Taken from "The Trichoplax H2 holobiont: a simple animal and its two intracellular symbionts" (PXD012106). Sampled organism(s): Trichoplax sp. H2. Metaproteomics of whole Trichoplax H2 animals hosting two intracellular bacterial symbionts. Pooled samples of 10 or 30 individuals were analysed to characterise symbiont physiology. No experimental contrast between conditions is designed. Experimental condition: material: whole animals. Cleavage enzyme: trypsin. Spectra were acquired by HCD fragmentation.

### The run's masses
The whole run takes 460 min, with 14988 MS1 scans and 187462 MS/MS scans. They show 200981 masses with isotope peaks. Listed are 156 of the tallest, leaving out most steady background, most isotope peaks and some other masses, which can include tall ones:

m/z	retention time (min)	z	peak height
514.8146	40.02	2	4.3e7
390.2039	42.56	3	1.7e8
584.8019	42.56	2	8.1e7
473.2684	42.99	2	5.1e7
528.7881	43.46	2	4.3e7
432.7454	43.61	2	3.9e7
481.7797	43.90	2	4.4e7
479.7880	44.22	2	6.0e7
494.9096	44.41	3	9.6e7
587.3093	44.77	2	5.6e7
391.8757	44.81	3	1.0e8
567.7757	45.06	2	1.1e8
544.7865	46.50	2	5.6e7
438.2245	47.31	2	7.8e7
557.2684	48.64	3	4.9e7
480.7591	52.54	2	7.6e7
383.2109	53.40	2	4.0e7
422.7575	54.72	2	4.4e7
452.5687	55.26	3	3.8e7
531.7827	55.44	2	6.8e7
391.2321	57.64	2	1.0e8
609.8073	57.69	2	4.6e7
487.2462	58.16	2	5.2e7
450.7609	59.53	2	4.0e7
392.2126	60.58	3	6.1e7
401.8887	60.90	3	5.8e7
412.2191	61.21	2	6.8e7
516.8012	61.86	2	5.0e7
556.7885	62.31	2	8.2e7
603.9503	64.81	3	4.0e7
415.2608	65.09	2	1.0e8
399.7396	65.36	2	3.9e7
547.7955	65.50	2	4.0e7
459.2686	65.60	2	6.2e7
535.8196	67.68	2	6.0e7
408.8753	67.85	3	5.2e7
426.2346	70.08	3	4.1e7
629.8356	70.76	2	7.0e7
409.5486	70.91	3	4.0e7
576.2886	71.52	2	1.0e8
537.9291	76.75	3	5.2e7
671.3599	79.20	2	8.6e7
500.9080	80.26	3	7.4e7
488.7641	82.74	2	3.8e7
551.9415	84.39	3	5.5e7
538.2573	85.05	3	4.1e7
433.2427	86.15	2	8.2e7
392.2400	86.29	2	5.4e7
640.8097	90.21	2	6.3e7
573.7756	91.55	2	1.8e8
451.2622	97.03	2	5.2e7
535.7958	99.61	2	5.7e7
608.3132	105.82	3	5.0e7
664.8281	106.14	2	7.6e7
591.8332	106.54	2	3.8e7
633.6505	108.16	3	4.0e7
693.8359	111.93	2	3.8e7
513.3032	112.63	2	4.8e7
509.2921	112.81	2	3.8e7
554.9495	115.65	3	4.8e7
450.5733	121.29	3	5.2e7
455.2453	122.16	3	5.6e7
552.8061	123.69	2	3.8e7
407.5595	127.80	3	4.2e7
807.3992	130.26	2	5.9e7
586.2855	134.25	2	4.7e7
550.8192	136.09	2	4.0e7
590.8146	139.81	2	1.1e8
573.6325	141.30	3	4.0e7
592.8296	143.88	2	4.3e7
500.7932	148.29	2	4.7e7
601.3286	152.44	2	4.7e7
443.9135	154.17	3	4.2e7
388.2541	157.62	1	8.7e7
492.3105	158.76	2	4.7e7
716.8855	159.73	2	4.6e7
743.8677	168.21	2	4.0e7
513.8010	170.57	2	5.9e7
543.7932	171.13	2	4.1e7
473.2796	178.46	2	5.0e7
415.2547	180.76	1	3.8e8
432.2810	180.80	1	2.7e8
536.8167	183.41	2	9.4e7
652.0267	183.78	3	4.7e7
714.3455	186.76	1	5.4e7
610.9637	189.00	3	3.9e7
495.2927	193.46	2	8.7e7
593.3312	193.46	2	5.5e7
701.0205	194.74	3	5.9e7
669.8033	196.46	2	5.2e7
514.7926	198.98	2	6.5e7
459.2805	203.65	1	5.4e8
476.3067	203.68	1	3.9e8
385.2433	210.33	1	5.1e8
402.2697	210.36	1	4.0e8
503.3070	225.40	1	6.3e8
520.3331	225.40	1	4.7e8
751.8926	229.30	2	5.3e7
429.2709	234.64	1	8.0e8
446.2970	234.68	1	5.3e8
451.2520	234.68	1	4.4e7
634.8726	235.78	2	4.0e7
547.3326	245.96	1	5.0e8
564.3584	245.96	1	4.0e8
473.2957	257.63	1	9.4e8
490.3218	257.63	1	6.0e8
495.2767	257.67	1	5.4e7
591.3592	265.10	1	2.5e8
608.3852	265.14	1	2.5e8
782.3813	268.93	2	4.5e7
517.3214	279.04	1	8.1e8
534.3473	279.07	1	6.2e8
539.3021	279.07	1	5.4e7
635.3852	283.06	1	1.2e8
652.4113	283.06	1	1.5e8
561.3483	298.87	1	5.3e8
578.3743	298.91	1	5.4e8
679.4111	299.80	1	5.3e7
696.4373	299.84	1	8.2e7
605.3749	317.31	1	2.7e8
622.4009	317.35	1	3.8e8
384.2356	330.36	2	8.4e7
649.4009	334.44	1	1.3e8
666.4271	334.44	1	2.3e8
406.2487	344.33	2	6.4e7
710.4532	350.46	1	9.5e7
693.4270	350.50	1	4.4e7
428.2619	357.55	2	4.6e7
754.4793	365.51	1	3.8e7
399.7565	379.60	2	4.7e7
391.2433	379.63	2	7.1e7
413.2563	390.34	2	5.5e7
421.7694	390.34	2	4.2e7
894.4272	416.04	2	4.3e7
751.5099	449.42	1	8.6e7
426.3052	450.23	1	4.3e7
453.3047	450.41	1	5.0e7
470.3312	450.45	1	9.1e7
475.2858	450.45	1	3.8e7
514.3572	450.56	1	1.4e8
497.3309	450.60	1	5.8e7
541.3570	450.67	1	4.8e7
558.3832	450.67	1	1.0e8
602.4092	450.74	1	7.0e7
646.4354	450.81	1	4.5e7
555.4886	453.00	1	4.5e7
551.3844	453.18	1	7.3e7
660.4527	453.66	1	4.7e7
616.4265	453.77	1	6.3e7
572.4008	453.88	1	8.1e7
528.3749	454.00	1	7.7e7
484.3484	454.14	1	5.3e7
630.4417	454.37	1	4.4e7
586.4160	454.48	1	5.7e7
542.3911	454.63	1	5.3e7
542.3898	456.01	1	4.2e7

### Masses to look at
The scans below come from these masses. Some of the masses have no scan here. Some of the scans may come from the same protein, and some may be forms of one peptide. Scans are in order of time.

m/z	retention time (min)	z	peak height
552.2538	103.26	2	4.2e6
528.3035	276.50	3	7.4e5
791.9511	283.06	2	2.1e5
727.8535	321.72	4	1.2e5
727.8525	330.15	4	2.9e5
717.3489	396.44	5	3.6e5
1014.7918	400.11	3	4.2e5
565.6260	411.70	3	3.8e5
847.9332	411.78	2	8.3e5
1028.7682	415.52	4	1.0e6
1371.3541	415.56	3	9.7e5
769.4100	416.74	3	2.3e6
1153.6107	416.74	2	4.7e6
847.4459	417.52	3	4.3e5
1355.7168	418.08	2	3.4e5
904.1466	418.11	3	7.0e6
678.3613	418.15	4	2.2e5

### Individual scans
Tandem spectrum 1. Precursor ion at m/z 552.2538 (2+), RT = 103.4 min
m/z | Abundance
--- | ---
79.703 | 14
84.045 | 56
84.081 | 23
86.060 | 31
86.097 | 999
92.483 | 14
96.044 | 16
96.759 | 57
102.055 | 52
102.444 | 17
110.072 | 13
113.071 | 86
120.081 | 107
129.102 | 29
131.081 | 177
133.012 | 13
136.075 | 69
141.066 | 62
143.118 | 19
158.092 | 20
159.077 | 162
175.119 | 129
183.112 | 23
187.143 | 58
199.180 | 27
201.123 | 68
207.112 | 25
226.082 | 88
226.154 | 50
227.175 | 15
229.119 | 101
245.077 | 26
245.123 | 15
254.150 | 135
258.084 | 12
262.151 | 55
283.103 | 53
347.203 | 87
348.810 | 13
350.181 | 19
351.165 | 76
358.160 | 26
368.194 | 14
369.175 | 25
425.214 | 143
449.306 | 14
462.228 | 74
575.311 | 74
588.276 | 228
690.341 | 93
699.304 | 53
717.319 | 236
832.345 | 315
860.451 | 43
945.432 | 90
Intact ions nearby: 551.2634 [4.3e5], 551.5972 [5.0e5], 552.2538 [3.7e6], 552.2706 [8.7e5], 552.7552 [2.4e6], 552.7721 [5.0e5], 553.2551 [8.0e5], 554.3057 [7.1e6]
Peak identities: y1 +R 175.119, y2 +S 262.151, y3 +Y 425.214, y4 +Y 588.276, y5 +E 717.319, y6 +D 832.345, y7 +L 945.432, b2 +GT 159.077, y1-NH3 158.092, y2-NH3 245.123, y5-H2O 699.304, b2-H2O 141.066, b3-H2O 254.150, b4-H2O 369.175, a2 131.081, int(LD-CO) 201.123, int(LD) 229.119, int(DE) 245.077, int(LDE) 358.160, Imm-E-H2O 84.045, Imm-L/I 86.097, Imm-E 102.055, Imm-Y 136.075
Sequence: GTLDEYYSR
Assignment confidence: confident
Probably co-isolated: ENGLDIDATR (2+, m/z 552.27): y3 347.203, y4 462.228, y5 575.311, y6 690.341, y8 860.451

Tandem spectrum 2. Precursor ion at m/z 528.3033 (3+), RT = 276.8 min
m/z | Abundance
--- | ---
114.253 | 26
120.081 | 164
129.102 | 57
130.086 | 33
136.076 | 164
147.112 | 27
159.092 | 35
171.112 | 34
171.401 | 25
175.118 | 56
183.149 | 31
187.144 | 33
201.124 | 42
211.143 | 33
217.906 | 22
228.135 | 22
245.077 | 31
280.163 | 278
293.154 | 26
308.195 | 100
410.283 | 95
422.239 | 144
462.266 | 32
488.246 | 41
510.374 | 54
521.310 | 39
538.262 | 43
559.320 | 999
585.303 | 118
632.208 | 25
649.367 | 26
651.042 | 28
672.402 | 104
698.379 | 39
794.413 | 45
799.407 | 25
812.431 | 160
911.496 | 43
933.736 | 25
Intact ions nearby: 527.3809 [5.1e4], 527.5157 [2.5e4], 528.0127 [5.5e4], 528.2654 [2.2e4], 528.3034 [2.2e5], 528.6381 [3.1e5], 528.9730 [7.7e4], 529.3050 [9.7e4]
Peak identities: y1 +R 175.118, y4 +SLS 462.266, y5 +P 559.320, y5^2 280.163, y6 +L 672.402, b2 +QV 228.135, b4 +YP 488.246, b5 +P 585.303, b6 +I 698.379, b7 +N 812.431, b8 +V 911.496, b7-H2O 794.413, int(PI-CO) 183.149, int(SL) 201.124, int(PI) 211.143, int(PPI) 308.195, int(PPIN) 422.239, int(PPINV) 521.310, Imm-Y 136.076
Sequence: QVYPPINVLPSLSR
Assignment confidence: confident

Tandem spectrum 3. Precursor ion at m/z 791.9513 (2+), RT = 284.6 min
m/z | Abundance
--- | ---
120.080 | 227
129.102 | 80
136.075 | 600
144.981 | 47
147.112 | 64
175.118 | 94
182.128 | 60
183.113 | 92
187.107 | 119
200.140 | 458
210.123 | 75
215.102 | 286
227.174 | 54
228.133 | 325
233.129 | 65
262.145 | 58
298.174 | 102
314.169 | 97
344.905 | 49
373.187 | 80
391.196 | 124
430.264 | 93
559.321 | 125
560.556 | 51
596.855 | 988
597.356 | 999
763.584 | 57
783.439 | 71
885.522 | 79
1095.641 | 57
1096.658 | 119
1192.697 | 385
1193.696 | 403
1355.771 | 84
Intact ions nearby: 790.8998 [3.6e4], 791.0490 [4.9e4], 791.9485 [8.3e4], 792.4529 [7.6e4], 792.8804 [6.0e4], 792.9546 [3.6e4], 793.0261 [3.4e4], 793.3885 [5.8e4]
Same neutral mass as scan 2, at another charge, but 8 min later. Recurring here: that scan's b2, y1 and y5.
Peak identities: y1 +R 175.118, y5 559.321, y8 +NVL 885.522, y10 +PI 1095.641, y11 +P 1192.697, y11^2 596.855, y12 +Y 1355.771, b2 +QV 228.133, b3 +Y 391.196, b2-H2O 210.123, b3-H2O 373.187, a2 200.140, p-NH3^2 783.439, int(LPS) 298.174, Imm-Y 136.075, y11^2 M+1 597.356, y11 M+1 1193.696
Sequence: QVYPPINVLPSLSR
Assignment confidence: fairly confident

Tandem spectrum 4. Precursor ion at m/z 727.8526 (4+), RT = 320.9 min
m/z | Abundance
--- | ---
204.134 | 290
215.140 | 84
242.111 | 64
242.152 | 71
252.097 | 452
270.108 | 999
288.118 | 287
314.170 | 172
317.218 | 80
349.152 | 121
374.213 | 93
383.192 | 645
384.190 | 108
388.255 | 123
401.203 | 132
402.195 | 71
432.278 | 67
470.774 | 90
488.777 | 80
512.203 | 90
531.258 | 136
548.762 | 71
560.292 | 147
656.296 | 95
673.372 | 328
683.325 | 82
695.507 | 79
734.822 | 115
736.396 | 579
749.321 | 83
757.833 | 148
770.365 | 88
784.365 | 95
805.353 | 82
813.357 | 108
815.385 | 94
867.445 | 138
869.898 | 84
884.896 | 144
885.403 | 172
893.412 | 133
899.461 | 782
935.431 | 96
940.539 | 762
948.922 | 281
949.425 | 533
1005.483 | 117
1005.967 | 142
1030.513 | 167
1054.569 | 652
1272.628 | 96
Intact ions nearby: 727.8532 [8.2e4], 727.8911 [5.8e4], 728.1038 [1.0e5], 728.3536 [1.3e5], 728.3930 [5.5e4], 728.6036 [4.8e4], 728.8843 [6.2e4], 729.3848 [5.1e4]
Peak identities: y2 +GK 204.134, y3 +I 317.218, y4 +A 388.255, y7 +ANY 736.396, y8 +Y 899.461, b14^2 734.822, b15^2 +V 784.365, b17^2 +SN 884.896, b18^2 +Q 948.922, b19^2 +L 1005.483, int(AIG) 242.152, int(YAN) 349.152, b17^2 M+1 885.403, b18^2 M+1 949.425
Sequence: SAIGEGMTRPDHSEVSNQLYANYAIGK
Assignment confidence: fairly confident

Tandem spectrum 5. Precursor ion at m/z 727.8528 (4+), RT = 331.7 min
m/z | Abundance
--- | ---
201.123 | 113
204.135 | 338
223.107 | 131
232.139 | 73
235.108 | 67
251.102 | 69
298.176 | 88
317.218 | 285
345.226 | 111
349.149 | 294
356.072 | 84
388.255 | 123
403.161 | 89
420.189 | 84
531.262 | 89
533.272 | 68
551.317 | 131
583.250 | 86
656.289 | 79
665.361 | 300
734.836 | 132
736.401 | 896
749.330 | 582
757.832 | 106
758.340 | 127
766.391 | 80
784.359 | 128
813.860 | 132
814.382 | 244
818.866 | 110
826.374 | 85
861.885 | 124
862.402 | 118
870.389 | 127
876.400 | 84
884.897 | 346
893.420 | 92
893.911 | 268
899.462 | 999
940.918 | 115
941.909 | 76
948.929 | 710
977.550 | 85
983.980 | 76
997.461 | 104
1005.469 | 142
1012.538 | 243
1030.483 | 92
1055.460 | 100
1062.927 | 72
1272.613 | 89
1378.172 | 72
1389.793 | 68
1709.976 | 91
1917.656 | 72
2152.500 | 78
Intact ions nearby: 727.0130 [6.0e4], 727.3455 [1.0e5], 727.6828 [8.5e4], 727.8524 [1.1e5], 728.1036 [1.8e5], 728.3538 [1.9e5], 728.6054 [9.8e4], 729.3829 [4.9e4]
Same precursor as scan 4, but 11 min later. Recurring here: that scan's b17^2, b18^2, b19^2, y2, y3, y4, y7 and y8.
Peak identities: y2 +GK 204.135, y3 +I 317.218, y4 +A 388.255, y5 +Y 551.317, y6 +N 665.361, y7 +A 736.401, y8 +Y 899.462, y9 +L 1012.538, b15^2 784.359, b17^2 +SN 884.897, b18^2 +Q 948.929, b19^2 +L 1005.469, b16-H2O^2 818.866, int(YA) 235.108, int(YAN) 349.149, int(ANYA) 420.189
Sequence: SAIGEGMTRPDHSEVSNQLYANYAIGK
Assignment confidence: fairly confident

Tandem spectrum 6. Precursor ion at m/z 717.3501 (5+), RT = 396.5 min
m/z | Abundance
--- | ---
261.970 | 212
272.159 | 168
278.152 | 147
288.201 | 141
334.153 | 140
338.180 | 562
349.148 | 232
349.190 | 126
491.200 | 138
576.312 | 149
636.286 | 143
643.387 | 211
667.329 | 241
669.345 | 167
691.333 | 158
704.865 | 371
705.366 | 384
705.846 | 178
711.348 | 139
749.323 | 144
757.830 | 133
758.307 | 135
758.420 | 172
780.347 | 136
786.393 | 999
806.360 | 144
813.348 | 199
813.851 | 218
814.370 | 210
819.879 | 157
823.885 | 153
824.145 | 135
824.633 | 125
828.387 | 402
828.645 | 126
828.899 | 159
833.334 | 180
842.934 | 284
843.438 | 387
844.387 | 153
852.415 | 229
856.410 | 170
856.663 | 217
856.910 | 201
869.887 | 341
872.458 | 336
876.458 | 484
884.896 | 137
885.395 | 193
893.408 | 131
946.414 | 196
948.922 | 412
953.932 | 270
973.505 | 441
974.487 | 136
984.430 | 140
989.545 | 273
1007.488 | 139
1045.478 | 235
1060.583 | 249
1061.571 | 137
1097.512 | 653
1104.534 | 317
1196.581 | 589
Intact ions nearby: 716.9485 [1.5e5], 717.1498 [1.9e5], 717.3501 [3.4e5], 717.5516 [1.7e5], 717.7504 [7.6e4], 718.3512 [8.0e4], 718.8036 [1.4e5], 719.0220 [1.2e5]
Peak identities: y2 +MK 278.152, y3 +A 349.190, y5 +VQ 576.312, y6 +D 691.333, y8 +GK 876.458, y9 +I 989.545, y10 +A 1060.583, y12^2 +NY 669.345, y13^2 +A 704.865, y14^2 +Y 786.393, y15^2 +L 842.934, y18^2 +SNQ 1007.488, b3 +SAI 272.159, b17^2 884.896, b18^2 +Q 948.922, b11-H2O 1097.512, int(YAN) 349.148, y13^2 M+1 705.366, y15^2 M+1 843.438, b17^2 M+1 885.395
Sequence: SAIGEGMTRPDHSEVSNQLYANYAIGKDVQAMK picked at isotope +2
Assignment confidence: fairly confident

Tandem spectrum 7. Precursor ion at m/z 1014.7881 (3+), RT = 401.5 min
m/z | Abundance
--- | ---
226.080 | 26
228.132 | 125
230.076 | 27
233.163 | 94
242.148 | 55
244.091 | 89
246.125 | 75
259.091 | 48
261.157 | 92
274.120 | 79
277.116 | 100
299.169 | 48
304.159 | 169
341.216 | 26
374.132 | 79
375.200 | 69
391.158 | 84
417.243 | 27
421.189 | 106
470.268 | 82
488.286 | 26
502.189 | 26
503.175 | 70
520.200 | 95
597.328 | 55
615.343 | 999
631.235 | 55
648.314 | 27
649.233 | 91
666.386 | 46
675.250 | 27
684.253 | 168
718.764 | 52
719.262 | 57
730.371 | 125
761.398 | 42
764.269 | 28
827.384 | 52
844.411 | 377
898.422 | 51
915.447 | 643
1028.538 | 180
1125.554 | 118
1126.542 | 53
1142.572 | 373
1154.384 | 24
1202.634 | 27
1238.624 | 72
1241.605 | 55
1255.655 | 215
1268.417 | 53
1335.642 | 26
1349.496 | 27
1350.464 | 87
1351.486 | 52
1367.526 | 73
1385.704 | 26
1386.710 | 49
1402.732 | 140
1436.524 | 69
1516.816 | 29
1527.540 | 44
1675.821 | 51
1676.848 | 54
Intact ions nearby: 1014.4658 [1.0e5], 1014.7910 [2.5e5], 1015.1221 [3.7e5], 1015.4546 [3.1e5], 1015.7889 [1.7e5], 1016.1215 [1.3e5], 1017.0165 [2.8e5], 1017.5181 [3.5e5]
Peak identities: y2 +ER 304.159, y3 +I 417.243, y5 +PT 615.343, y6 +D 730.371, y7 +N 844.411, y8 +A 915.447, y9 +L 1028.538, y10 +N 1142.572, y11 +L 1255.655, y12 +F 1402.732, y14 +C(+57.02)L 1675.821, b2 +QD 244.091, b3 +F 391.158, b4 +E 520.200, b6 +EN(+0.98) 764.269, b10 1154.384, b11 +N 1268.417, b13 +VC(+57.02) 1527.540, y5-H2O 597.328, y5-H2O^2 299.169, y7-NH3 827.384, y8-NH3 898.422, y10-NH3 1125.554, y11-NH3 1238.624, y12-NH3 1385.704, b2-H2O 226.080, b3-NH3 374.132, b4-H2O 502.189, b4-NH3 503.175, b5-H2O 631.235, b12-H2O 1349.496, b12-NH3 1350.464, int(LN) 228.132, int(DN) 230.076, int(LF-CO) 233.163, int(C(+57.02)L-CO) 246.125, int(EE) 259.091, int(LF) 261.157, int(C(+57.02)L) 274.120, int(FE) 277.116, int(LNL) 341.216, int(FLN) 375.200, int(C(+57.02)LF) 421.189, int(LFLN) 488.286
Sequence: QDFEEN(+0.98)GSMDNVC(+57.02)LFLNLANDPTIER
Assignment confidence: fairly confident

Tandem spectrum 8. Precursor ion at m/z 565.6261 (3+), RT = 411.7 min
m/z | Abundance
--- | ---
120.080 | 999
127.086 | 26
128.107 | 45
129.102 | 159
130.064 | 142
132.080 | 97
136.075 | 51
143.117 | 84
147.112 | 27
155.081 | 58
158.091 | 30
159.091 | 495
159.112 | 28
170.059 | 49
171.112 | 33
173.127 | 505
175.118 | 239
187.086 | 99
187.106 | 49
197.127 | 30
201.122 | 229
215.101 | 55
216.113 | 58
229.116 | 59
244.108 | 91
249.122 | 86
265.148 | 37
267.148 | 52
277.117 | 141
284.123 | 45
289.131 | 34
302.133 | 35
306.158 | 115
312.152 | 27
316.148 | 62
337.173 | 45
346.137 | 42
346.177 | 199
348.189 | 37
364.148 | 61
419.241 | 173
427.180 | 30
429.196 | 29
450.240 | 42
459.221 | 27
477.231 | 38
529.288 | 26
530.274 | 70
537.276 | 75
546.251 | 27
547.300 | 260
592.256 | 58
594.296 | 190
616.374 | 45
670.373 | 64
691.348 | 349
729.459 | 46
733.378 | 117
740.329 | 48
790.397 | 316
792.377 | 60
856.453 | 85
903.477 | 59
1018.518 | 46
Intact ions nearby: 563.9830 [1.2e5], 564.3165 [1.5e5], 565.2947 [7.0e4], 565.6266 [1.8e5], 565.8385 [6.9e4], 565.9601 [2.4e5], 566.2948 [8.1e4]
Peak identities: y1 +R 175.118, y2 +M 306.158, y3 +L 419.241, y4 +Q 547.300, y5 +W 733.378, y6 +G 790.397, y7 +I 903.477, y8 +D 1018.518, b2 +TV 201.122, b3 +F 348.189, b4 +E 477.231, b7 +SLD 792.377, y1-NH3 158.091, y2-NH3 289.131, y4-H2O 529.288, y4-NH3 530.274, b4-H2O 459.221, b5-H2O 546.251, a2 173.127, int(IG-CO) 143.117, int(IG) 171.112, int(GW-CO) 216.113, int(LD) 229.116, int(GW) 244.108, int(FE-CO) 249.122, int(FE) 277.117, int(SLD) 316.148, int(FES-H2O) 346.137, int(FES) 364.148, Imm-F 120.080, Imm-W 159.091
Sequence: TVFESLDIGWQLMR
Assignment confidence: confident

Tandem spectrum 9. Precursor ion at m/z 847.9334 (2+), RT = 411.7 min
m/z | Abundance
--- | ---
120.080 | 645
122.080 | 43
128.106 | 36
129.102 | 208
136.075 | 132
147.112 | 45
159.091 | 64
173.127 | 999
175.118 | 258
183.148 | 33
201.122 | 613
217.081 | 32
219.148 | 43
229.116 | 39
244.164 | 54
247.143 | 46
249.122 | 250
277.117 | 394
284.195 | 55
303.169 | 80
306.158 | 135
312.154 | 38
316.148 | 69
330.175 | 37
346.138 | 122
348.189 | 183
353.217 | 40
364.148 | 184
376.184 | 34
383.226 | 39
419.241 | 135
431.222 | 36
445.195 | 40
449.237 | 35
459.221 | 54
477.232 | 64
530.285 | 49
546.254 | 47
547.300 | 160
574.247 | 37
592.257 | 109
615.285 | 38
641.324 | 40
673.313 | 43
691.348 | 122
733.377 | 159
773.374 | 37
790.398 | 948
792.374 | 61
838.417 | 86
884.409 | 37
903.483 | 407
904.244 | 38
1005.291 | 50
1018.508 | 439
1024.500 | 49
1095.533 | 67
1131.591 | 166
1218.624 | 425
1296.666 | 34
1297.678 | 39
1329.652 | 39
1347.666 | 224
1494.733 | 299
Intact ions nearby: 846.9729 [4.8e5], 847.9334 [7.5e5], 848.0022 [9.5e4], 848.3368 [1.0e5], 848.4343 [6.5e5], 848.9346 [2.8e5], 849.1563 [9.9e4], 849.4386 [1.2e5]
The same neutral mass as scan 8, at another charge and at about the same time. Shared peaks include that scan's y1, y2, y3, y4, y5, y6, y7 and y8.
Peak identities: y1 +R 175.118, y2 +M 306.158, y3 +L 419.241, y4 +Q 547.300, y5 +W 733.377, y6 +G 790.398, y7 +I 903.483, y8 +D 1018.508, y9 +L 1131.591, y10 +S 1218.624, y11 +E 1347.666, y12 +F 1494.733, b2 +TV 201.122, b3 +F 348.189, b4 +E 477.232, b7 +SLD 792.374, y6-NH3 773.374, y11-H2O 1329.652, b4-H2O 459.221, b5-H2O 546.254, a2 173.127, a4 449.237, int(ES) 217.081, int(VF-CO) 219.148, int(LD) 229.116, int(VF) 247.143, int(FE-CO) 249.122, int(FE) 277.117, int(SLD) 316.148, int(FES-H2O) 346.138, int(FES) 364.148, int(VFE) 376.184, Imm-F 120.080, Imm-W 159.091
Sequence: TVFESLDIGWQLMR
Assignment confidence: confident

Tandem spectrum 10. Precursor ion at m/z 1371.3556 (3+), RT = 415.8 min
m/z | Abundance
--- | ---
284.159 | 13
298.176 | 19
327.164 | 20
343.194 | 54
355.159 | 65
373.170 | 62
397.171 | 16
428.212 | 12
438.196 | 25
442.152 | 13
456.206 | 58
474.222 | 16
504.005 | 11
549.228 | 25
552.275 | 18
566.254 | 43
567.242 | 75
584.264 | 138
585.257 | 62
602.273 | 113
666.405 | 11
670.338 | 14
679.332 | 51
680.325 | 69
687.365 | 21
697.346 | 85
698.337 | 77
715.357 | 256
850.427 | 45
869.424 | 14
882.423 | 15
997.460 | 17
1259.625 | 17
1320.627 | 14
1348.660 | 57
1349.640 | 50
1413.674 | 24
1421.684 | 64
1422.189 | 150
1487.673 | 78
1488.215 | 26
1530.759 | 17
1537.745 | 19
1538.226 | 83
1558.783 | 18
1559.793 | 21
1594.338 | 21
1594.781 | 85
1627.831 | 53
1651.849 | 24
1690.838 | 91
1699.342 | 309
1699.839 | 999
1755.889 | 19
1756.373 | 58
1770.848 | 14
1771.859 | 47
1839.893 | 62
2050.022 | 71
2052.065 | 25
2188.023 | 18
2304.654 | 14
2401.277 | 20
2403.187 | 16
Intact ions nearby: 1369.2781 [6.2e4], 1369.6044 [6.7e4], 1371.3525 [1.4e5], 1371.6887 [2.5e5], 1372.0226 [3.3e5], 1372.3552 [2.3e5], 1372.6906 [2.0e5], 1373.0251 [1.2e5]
Peak identities: y4 552.275, y7 +GQI 850.427, y12 1413.674, y14 +LT 1627.831, y16 +PD 1839.893, y18 +PI 2050.022, y21 +ITH 2401.277, y25^2 1421.684, y27^2 +TM 1537.745, y30^2 +PIL 1699.342, y31^2 +I 1755.889, b4 373.170, b5 +T 474.222, b6 +Q 602.273, b7 +I 715.357, y11-NH3^2 670.338, y30-NH3^2 1690.838, b4-H2O 355.159, b5-H2O 456.206, b6-H2O 584.264, b6-NH3 585.257, b7-H2O 697.346, b7-NH3 698.337, b29-NH3^2 1558.783, b33-H2O^2 1771.859, a7 687.365, int(ITQ) 343.194, int(EGQI) 428.212, int(PNDD) 442.152, y25^2 M+1 1422.189, y30^2 M+1 1699.839
Sequence: N(+0.98)GSITQIPILTMPNDDITHPIPDLTGYITEGQIYVDR
Assignment confidence: fairly confident

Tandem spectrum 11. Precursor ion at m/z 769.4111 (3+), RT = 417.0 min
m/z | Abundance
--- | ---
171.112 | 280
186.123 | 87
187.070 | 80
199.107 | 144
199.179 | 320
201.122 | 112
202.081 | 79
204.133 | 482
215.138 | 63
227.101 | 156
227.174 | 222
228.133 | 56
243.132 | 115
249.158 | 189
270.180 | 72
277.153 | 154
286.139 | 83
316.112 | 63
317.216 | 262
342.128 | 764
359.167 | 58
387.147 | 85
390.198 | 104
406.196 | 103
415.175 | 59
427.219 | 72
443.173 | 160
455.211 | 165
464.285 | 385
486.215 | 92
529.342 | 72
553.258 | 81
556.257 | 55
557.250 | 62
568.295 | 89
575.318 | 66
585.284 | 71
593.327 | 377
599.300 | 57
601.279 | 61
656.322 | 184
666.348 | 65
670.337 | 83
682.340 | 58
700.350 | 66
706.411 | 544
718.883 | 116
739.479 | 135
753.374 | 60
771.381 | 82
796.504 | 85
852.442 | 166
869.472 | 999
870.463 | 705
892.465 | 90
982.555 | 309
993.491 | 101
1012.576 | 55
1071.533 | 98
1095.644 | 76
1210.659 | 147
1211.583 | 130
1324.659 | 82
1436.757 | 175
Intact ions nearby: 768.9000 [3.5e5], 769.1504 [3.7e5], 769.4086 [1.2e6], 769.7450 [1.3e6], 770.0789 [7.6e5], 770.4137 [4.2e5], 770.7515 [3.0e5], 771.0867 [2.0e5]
Peak identities: y2 +GK 204.133, y3 +L 317.216, y4 +F 464.285, y5 +E 593.327, y6 +L 706.411, y7 +Y 869.472, y8 +L 982.555, y9 +L 1095.644, y10 +D 1210.659, y12 +PE 1436.757, y12^2 718.883, b2 +AV 171.112, b3 +V 270.180, b6 +GEE 585.284, b7 +A 656.322, b12 1211.583, b13 +L 1324.659, y2-H2O 186.123, y5-H2O 575.318, b9-H2O 852.442, int(GE) 187.070, int(TP) 199.107, int(LL-CO) 199.179, int(LT) 215.138, int(PE) 227.101, int(LL) 227.174, int(LE) 243.132, int(LY-CO) 249.158, int(LY) 277.153, int(VGE) 286.139, int(GEE) 316.112, int(PED) 342.128, int(GEEA) 387.147, int(LEF) 390.198, int(YLE) 406.196, int(TPED) 443.173, int(PEDL) 455.211, int(PEDLL) 568.295
Sequence: AVVGEEALTPEDLLYLEFLGK
Assignment confidence: confident

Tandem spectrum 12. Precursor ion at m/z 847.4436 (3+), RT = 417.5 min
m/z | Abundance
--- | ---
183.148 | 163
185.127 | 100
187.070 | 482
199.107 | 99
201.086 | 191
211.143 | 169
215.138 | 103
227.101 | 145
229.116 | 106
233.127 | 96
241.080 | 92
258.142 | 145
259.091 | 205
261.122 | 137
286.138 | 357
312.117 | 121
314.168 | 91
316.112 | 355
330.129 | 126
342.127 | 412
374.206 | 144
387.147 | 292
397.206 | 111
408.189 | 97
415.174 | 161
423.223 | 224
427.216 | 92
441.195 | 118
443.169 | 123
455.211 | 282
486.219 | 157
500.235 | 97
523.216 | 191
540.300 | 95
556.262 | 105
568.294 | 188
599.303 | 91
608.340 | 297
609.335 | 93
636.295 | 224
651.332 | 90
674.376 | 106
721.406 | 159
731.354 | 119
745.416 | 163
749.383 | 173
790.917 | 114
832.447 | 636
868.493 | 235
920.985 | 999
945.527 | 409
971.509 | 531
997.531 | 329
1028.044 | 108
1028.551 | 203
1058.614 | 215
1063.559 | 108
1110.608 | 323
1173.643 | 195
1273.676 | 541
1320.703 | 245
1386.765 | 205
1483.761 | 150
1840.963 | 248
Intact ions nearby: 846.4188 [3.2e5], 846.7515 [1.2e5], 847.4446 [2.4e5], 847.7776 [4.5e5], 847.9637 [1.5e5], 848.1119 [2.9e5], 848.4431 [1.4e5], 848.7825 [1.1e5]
Peak identities: y3 +FEK 423.223, y5 +GK 608.340, y7 +FL 868.493, y8 +E 997.531, y9 +L 1110.608, y10 +Y 1273.676, y11 +L 1386.765, y15 1840.963, y15^2 920.985, y16^2 +T 971.509, y17^2 +L 1028.044, y18^2 +A 1063.559, b3 +VGE 286.138, b5 +EA 486.219, b6 +L 599.303, a3 258.142, int(EEA-H2O) 312.117, int(EAL) 314.168, int(GEE) 316.112, int(EEA) 330.129, int(PED) 342.127, int(GEEA) 387.147, int(PEDL) 455.211, int(PEDLL) 568.294, int(PEDLLY) 731.354, y17^2 M+1 1028.551
Sequence: VGEEALTPEDLLYLEFLGKFEK
Assignment confidence: confident

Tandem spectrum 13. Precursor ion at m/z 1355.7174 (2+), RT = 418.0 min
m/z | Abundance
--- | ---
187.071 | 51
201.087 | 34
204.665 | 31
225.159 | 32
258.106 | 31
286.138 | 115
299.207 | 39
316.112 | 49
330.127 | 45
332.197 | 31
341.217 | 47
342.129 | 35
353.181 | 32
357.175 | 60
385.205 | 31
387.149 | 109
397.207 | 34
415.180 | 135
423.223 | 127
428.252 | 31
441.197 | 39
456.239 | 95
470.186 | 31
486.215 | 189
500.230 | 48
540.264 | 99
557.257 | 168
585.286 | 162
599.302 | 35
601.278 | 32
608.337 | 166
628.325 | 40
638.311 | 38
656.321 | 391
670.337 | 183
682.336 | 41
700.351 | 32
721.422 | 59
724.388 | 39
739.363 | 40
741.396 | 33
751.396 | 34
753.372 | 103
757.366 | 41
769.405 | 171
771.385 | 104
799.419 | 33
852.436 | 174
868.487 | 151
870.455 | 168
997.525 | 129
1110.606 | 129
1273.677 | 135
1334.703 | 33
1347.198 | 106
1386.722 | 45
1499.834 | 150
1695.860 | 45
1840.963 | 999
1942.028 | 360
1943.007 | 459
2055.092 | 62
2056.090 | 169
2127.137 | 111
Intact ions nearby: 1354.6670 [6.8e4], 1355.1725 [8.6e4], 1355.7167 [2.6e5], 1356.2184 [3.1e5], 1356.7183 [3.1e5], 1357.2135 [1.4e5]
Relative to scan 12, this peptide measures about 170.11 Da heavier. Recurring here: scan 12's y3, y5, y7, y8, y9, y10 and y15. Shifted by that mass: that scan's b3 to 456.239 (b5 here), b5 to 656.321 (b7 here), b6 to 769.405 (b8 here).
Peak identities: y3 +FEK 423.223, y5 +GK 608.337, y6 +L 721.422, y7 +F 868.487, y8 +E 997.525, y9 +L 1110.606, y10 +Y 1273.677, y12 +LL 1499.834, y15 +PED 1840.963, y16 +T 1942.028, y17 +L 2055.092, b5 456.239, b6 +E 585.286, b7 +A 656.321, b8 +L 769.405, b9 +T 870.455, y13-NH3^2 799.419, b7-H2O 638.311, b8-H2O 751.396, b9-H2O 852.436, b16-H2O 1695.860, a7 628.325, p-NH3^2 1347.198, int(GE) 187.071, int(EA) 201.087, int(VGE) 286.138, int(LGK) 299.207, int(GEE) 316.112, int(EEA) 330.127, int(PED) 342.129, int(VVGE) 385.205, int(GEEA) 387.149, int(VGEE) 415.180
Sequence: AVVGEEALTPEDLLYLEFLGKFEK
Assignment confidence: confident

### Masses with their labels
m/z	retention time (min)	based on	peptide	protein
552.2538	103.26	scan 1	GTLDEYYSR	Vacuolar proton pump subunit B (B3SAY3)
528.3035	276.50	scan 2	QVYPPINVLPSLSR	Vacuolar proton pump subunit B (B3SAY3)
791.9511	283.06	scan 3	QVYPPINVLPSLSR	Vacuolar proton pump subunit B (B3SAY3)
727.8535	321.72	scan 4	SAIGEGMTRPDHSEVSNQLYANYAIGK	Vacuolar proton pump subunit B (B3SAY3)
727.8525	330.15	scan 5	SAIGEGMTRPDHSEVSNQLYANYAIGK	Vacuolar proton pump subunit B (B3SAY3)
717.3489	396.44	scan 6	SAIGEGMTRPDHSEVSNQLYANYAIGKDVQAMK picked at isotope +2	Vacuolar proton pump subunit B (B3SAY3)
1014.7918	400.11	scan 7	QDFEEN(+0.98)GSMDNVC(+57.02)LFLNLANDPTIER	Vacuolar proton pump subunit B (B3SAY3)
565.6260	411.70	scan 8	TVFESLDIGWQLMR	Vacuolar proton pump subunit B (B3SAY3)
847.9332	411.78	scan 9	TVFESLDIGWQLMR	Vacuolar proton pump subunit B (B3SAY3)
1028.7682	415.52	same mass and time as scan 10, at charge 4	N(+0.98)GSITQIPILTMPNDDITHPIPDLTGYITEGQIYVDR	Vacuolar proton pump subunit B (B3SAY3)
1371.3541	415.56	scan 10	N(+0.98)GSITQIPILTMPNDDITHPIPDLTGYITEGQIYVDR	Vacuolar proton pump subunit B (B3SAY3)
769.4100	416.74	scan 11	AVVGEEALTPEDLLYLEFLGK	Vacuolar proton pump subunit B (B3SAY3)
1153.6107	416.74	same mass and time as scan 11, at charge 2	AVVGEEALTPEDLLYLEFLGK	Vacuolar proton pump subunit B (B3SAY3)
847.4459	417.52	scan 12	VGEEALTPEDLLYLEFLGKFEK	Vacuolar proton pump subunit B (B3SAY3)
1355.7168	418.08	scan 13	AVVGEEALTPEDLLYLEFLGKFEK	Vacuolar proton pump subunit B (B3SAY3)
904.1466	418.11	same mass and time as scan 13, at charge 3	AVVGEEALTPEDLLYLEFLGKFEK	Vacuolar proton pump subunit B (B3SAY3)
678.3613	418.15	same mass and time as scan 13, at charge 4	AVVGEEALTPEDLLYLEFLGKFEK	Vacuolar proton pump subunit B (B3SAY3)

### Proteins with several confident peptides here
- Scans 1, 2, 3, 4, 5, 6, 7, 8, 9, 10, 11, 12 and 13: 10 peptides of Vacuolar proton pump subunit B (TRIADDRAFT_32492, B3SAY3, Trichoplax adhaerens). These scans cover residues 225-250, 324-360, 366-379, 383-439, 454-467 and 480-488 of its 496 residues.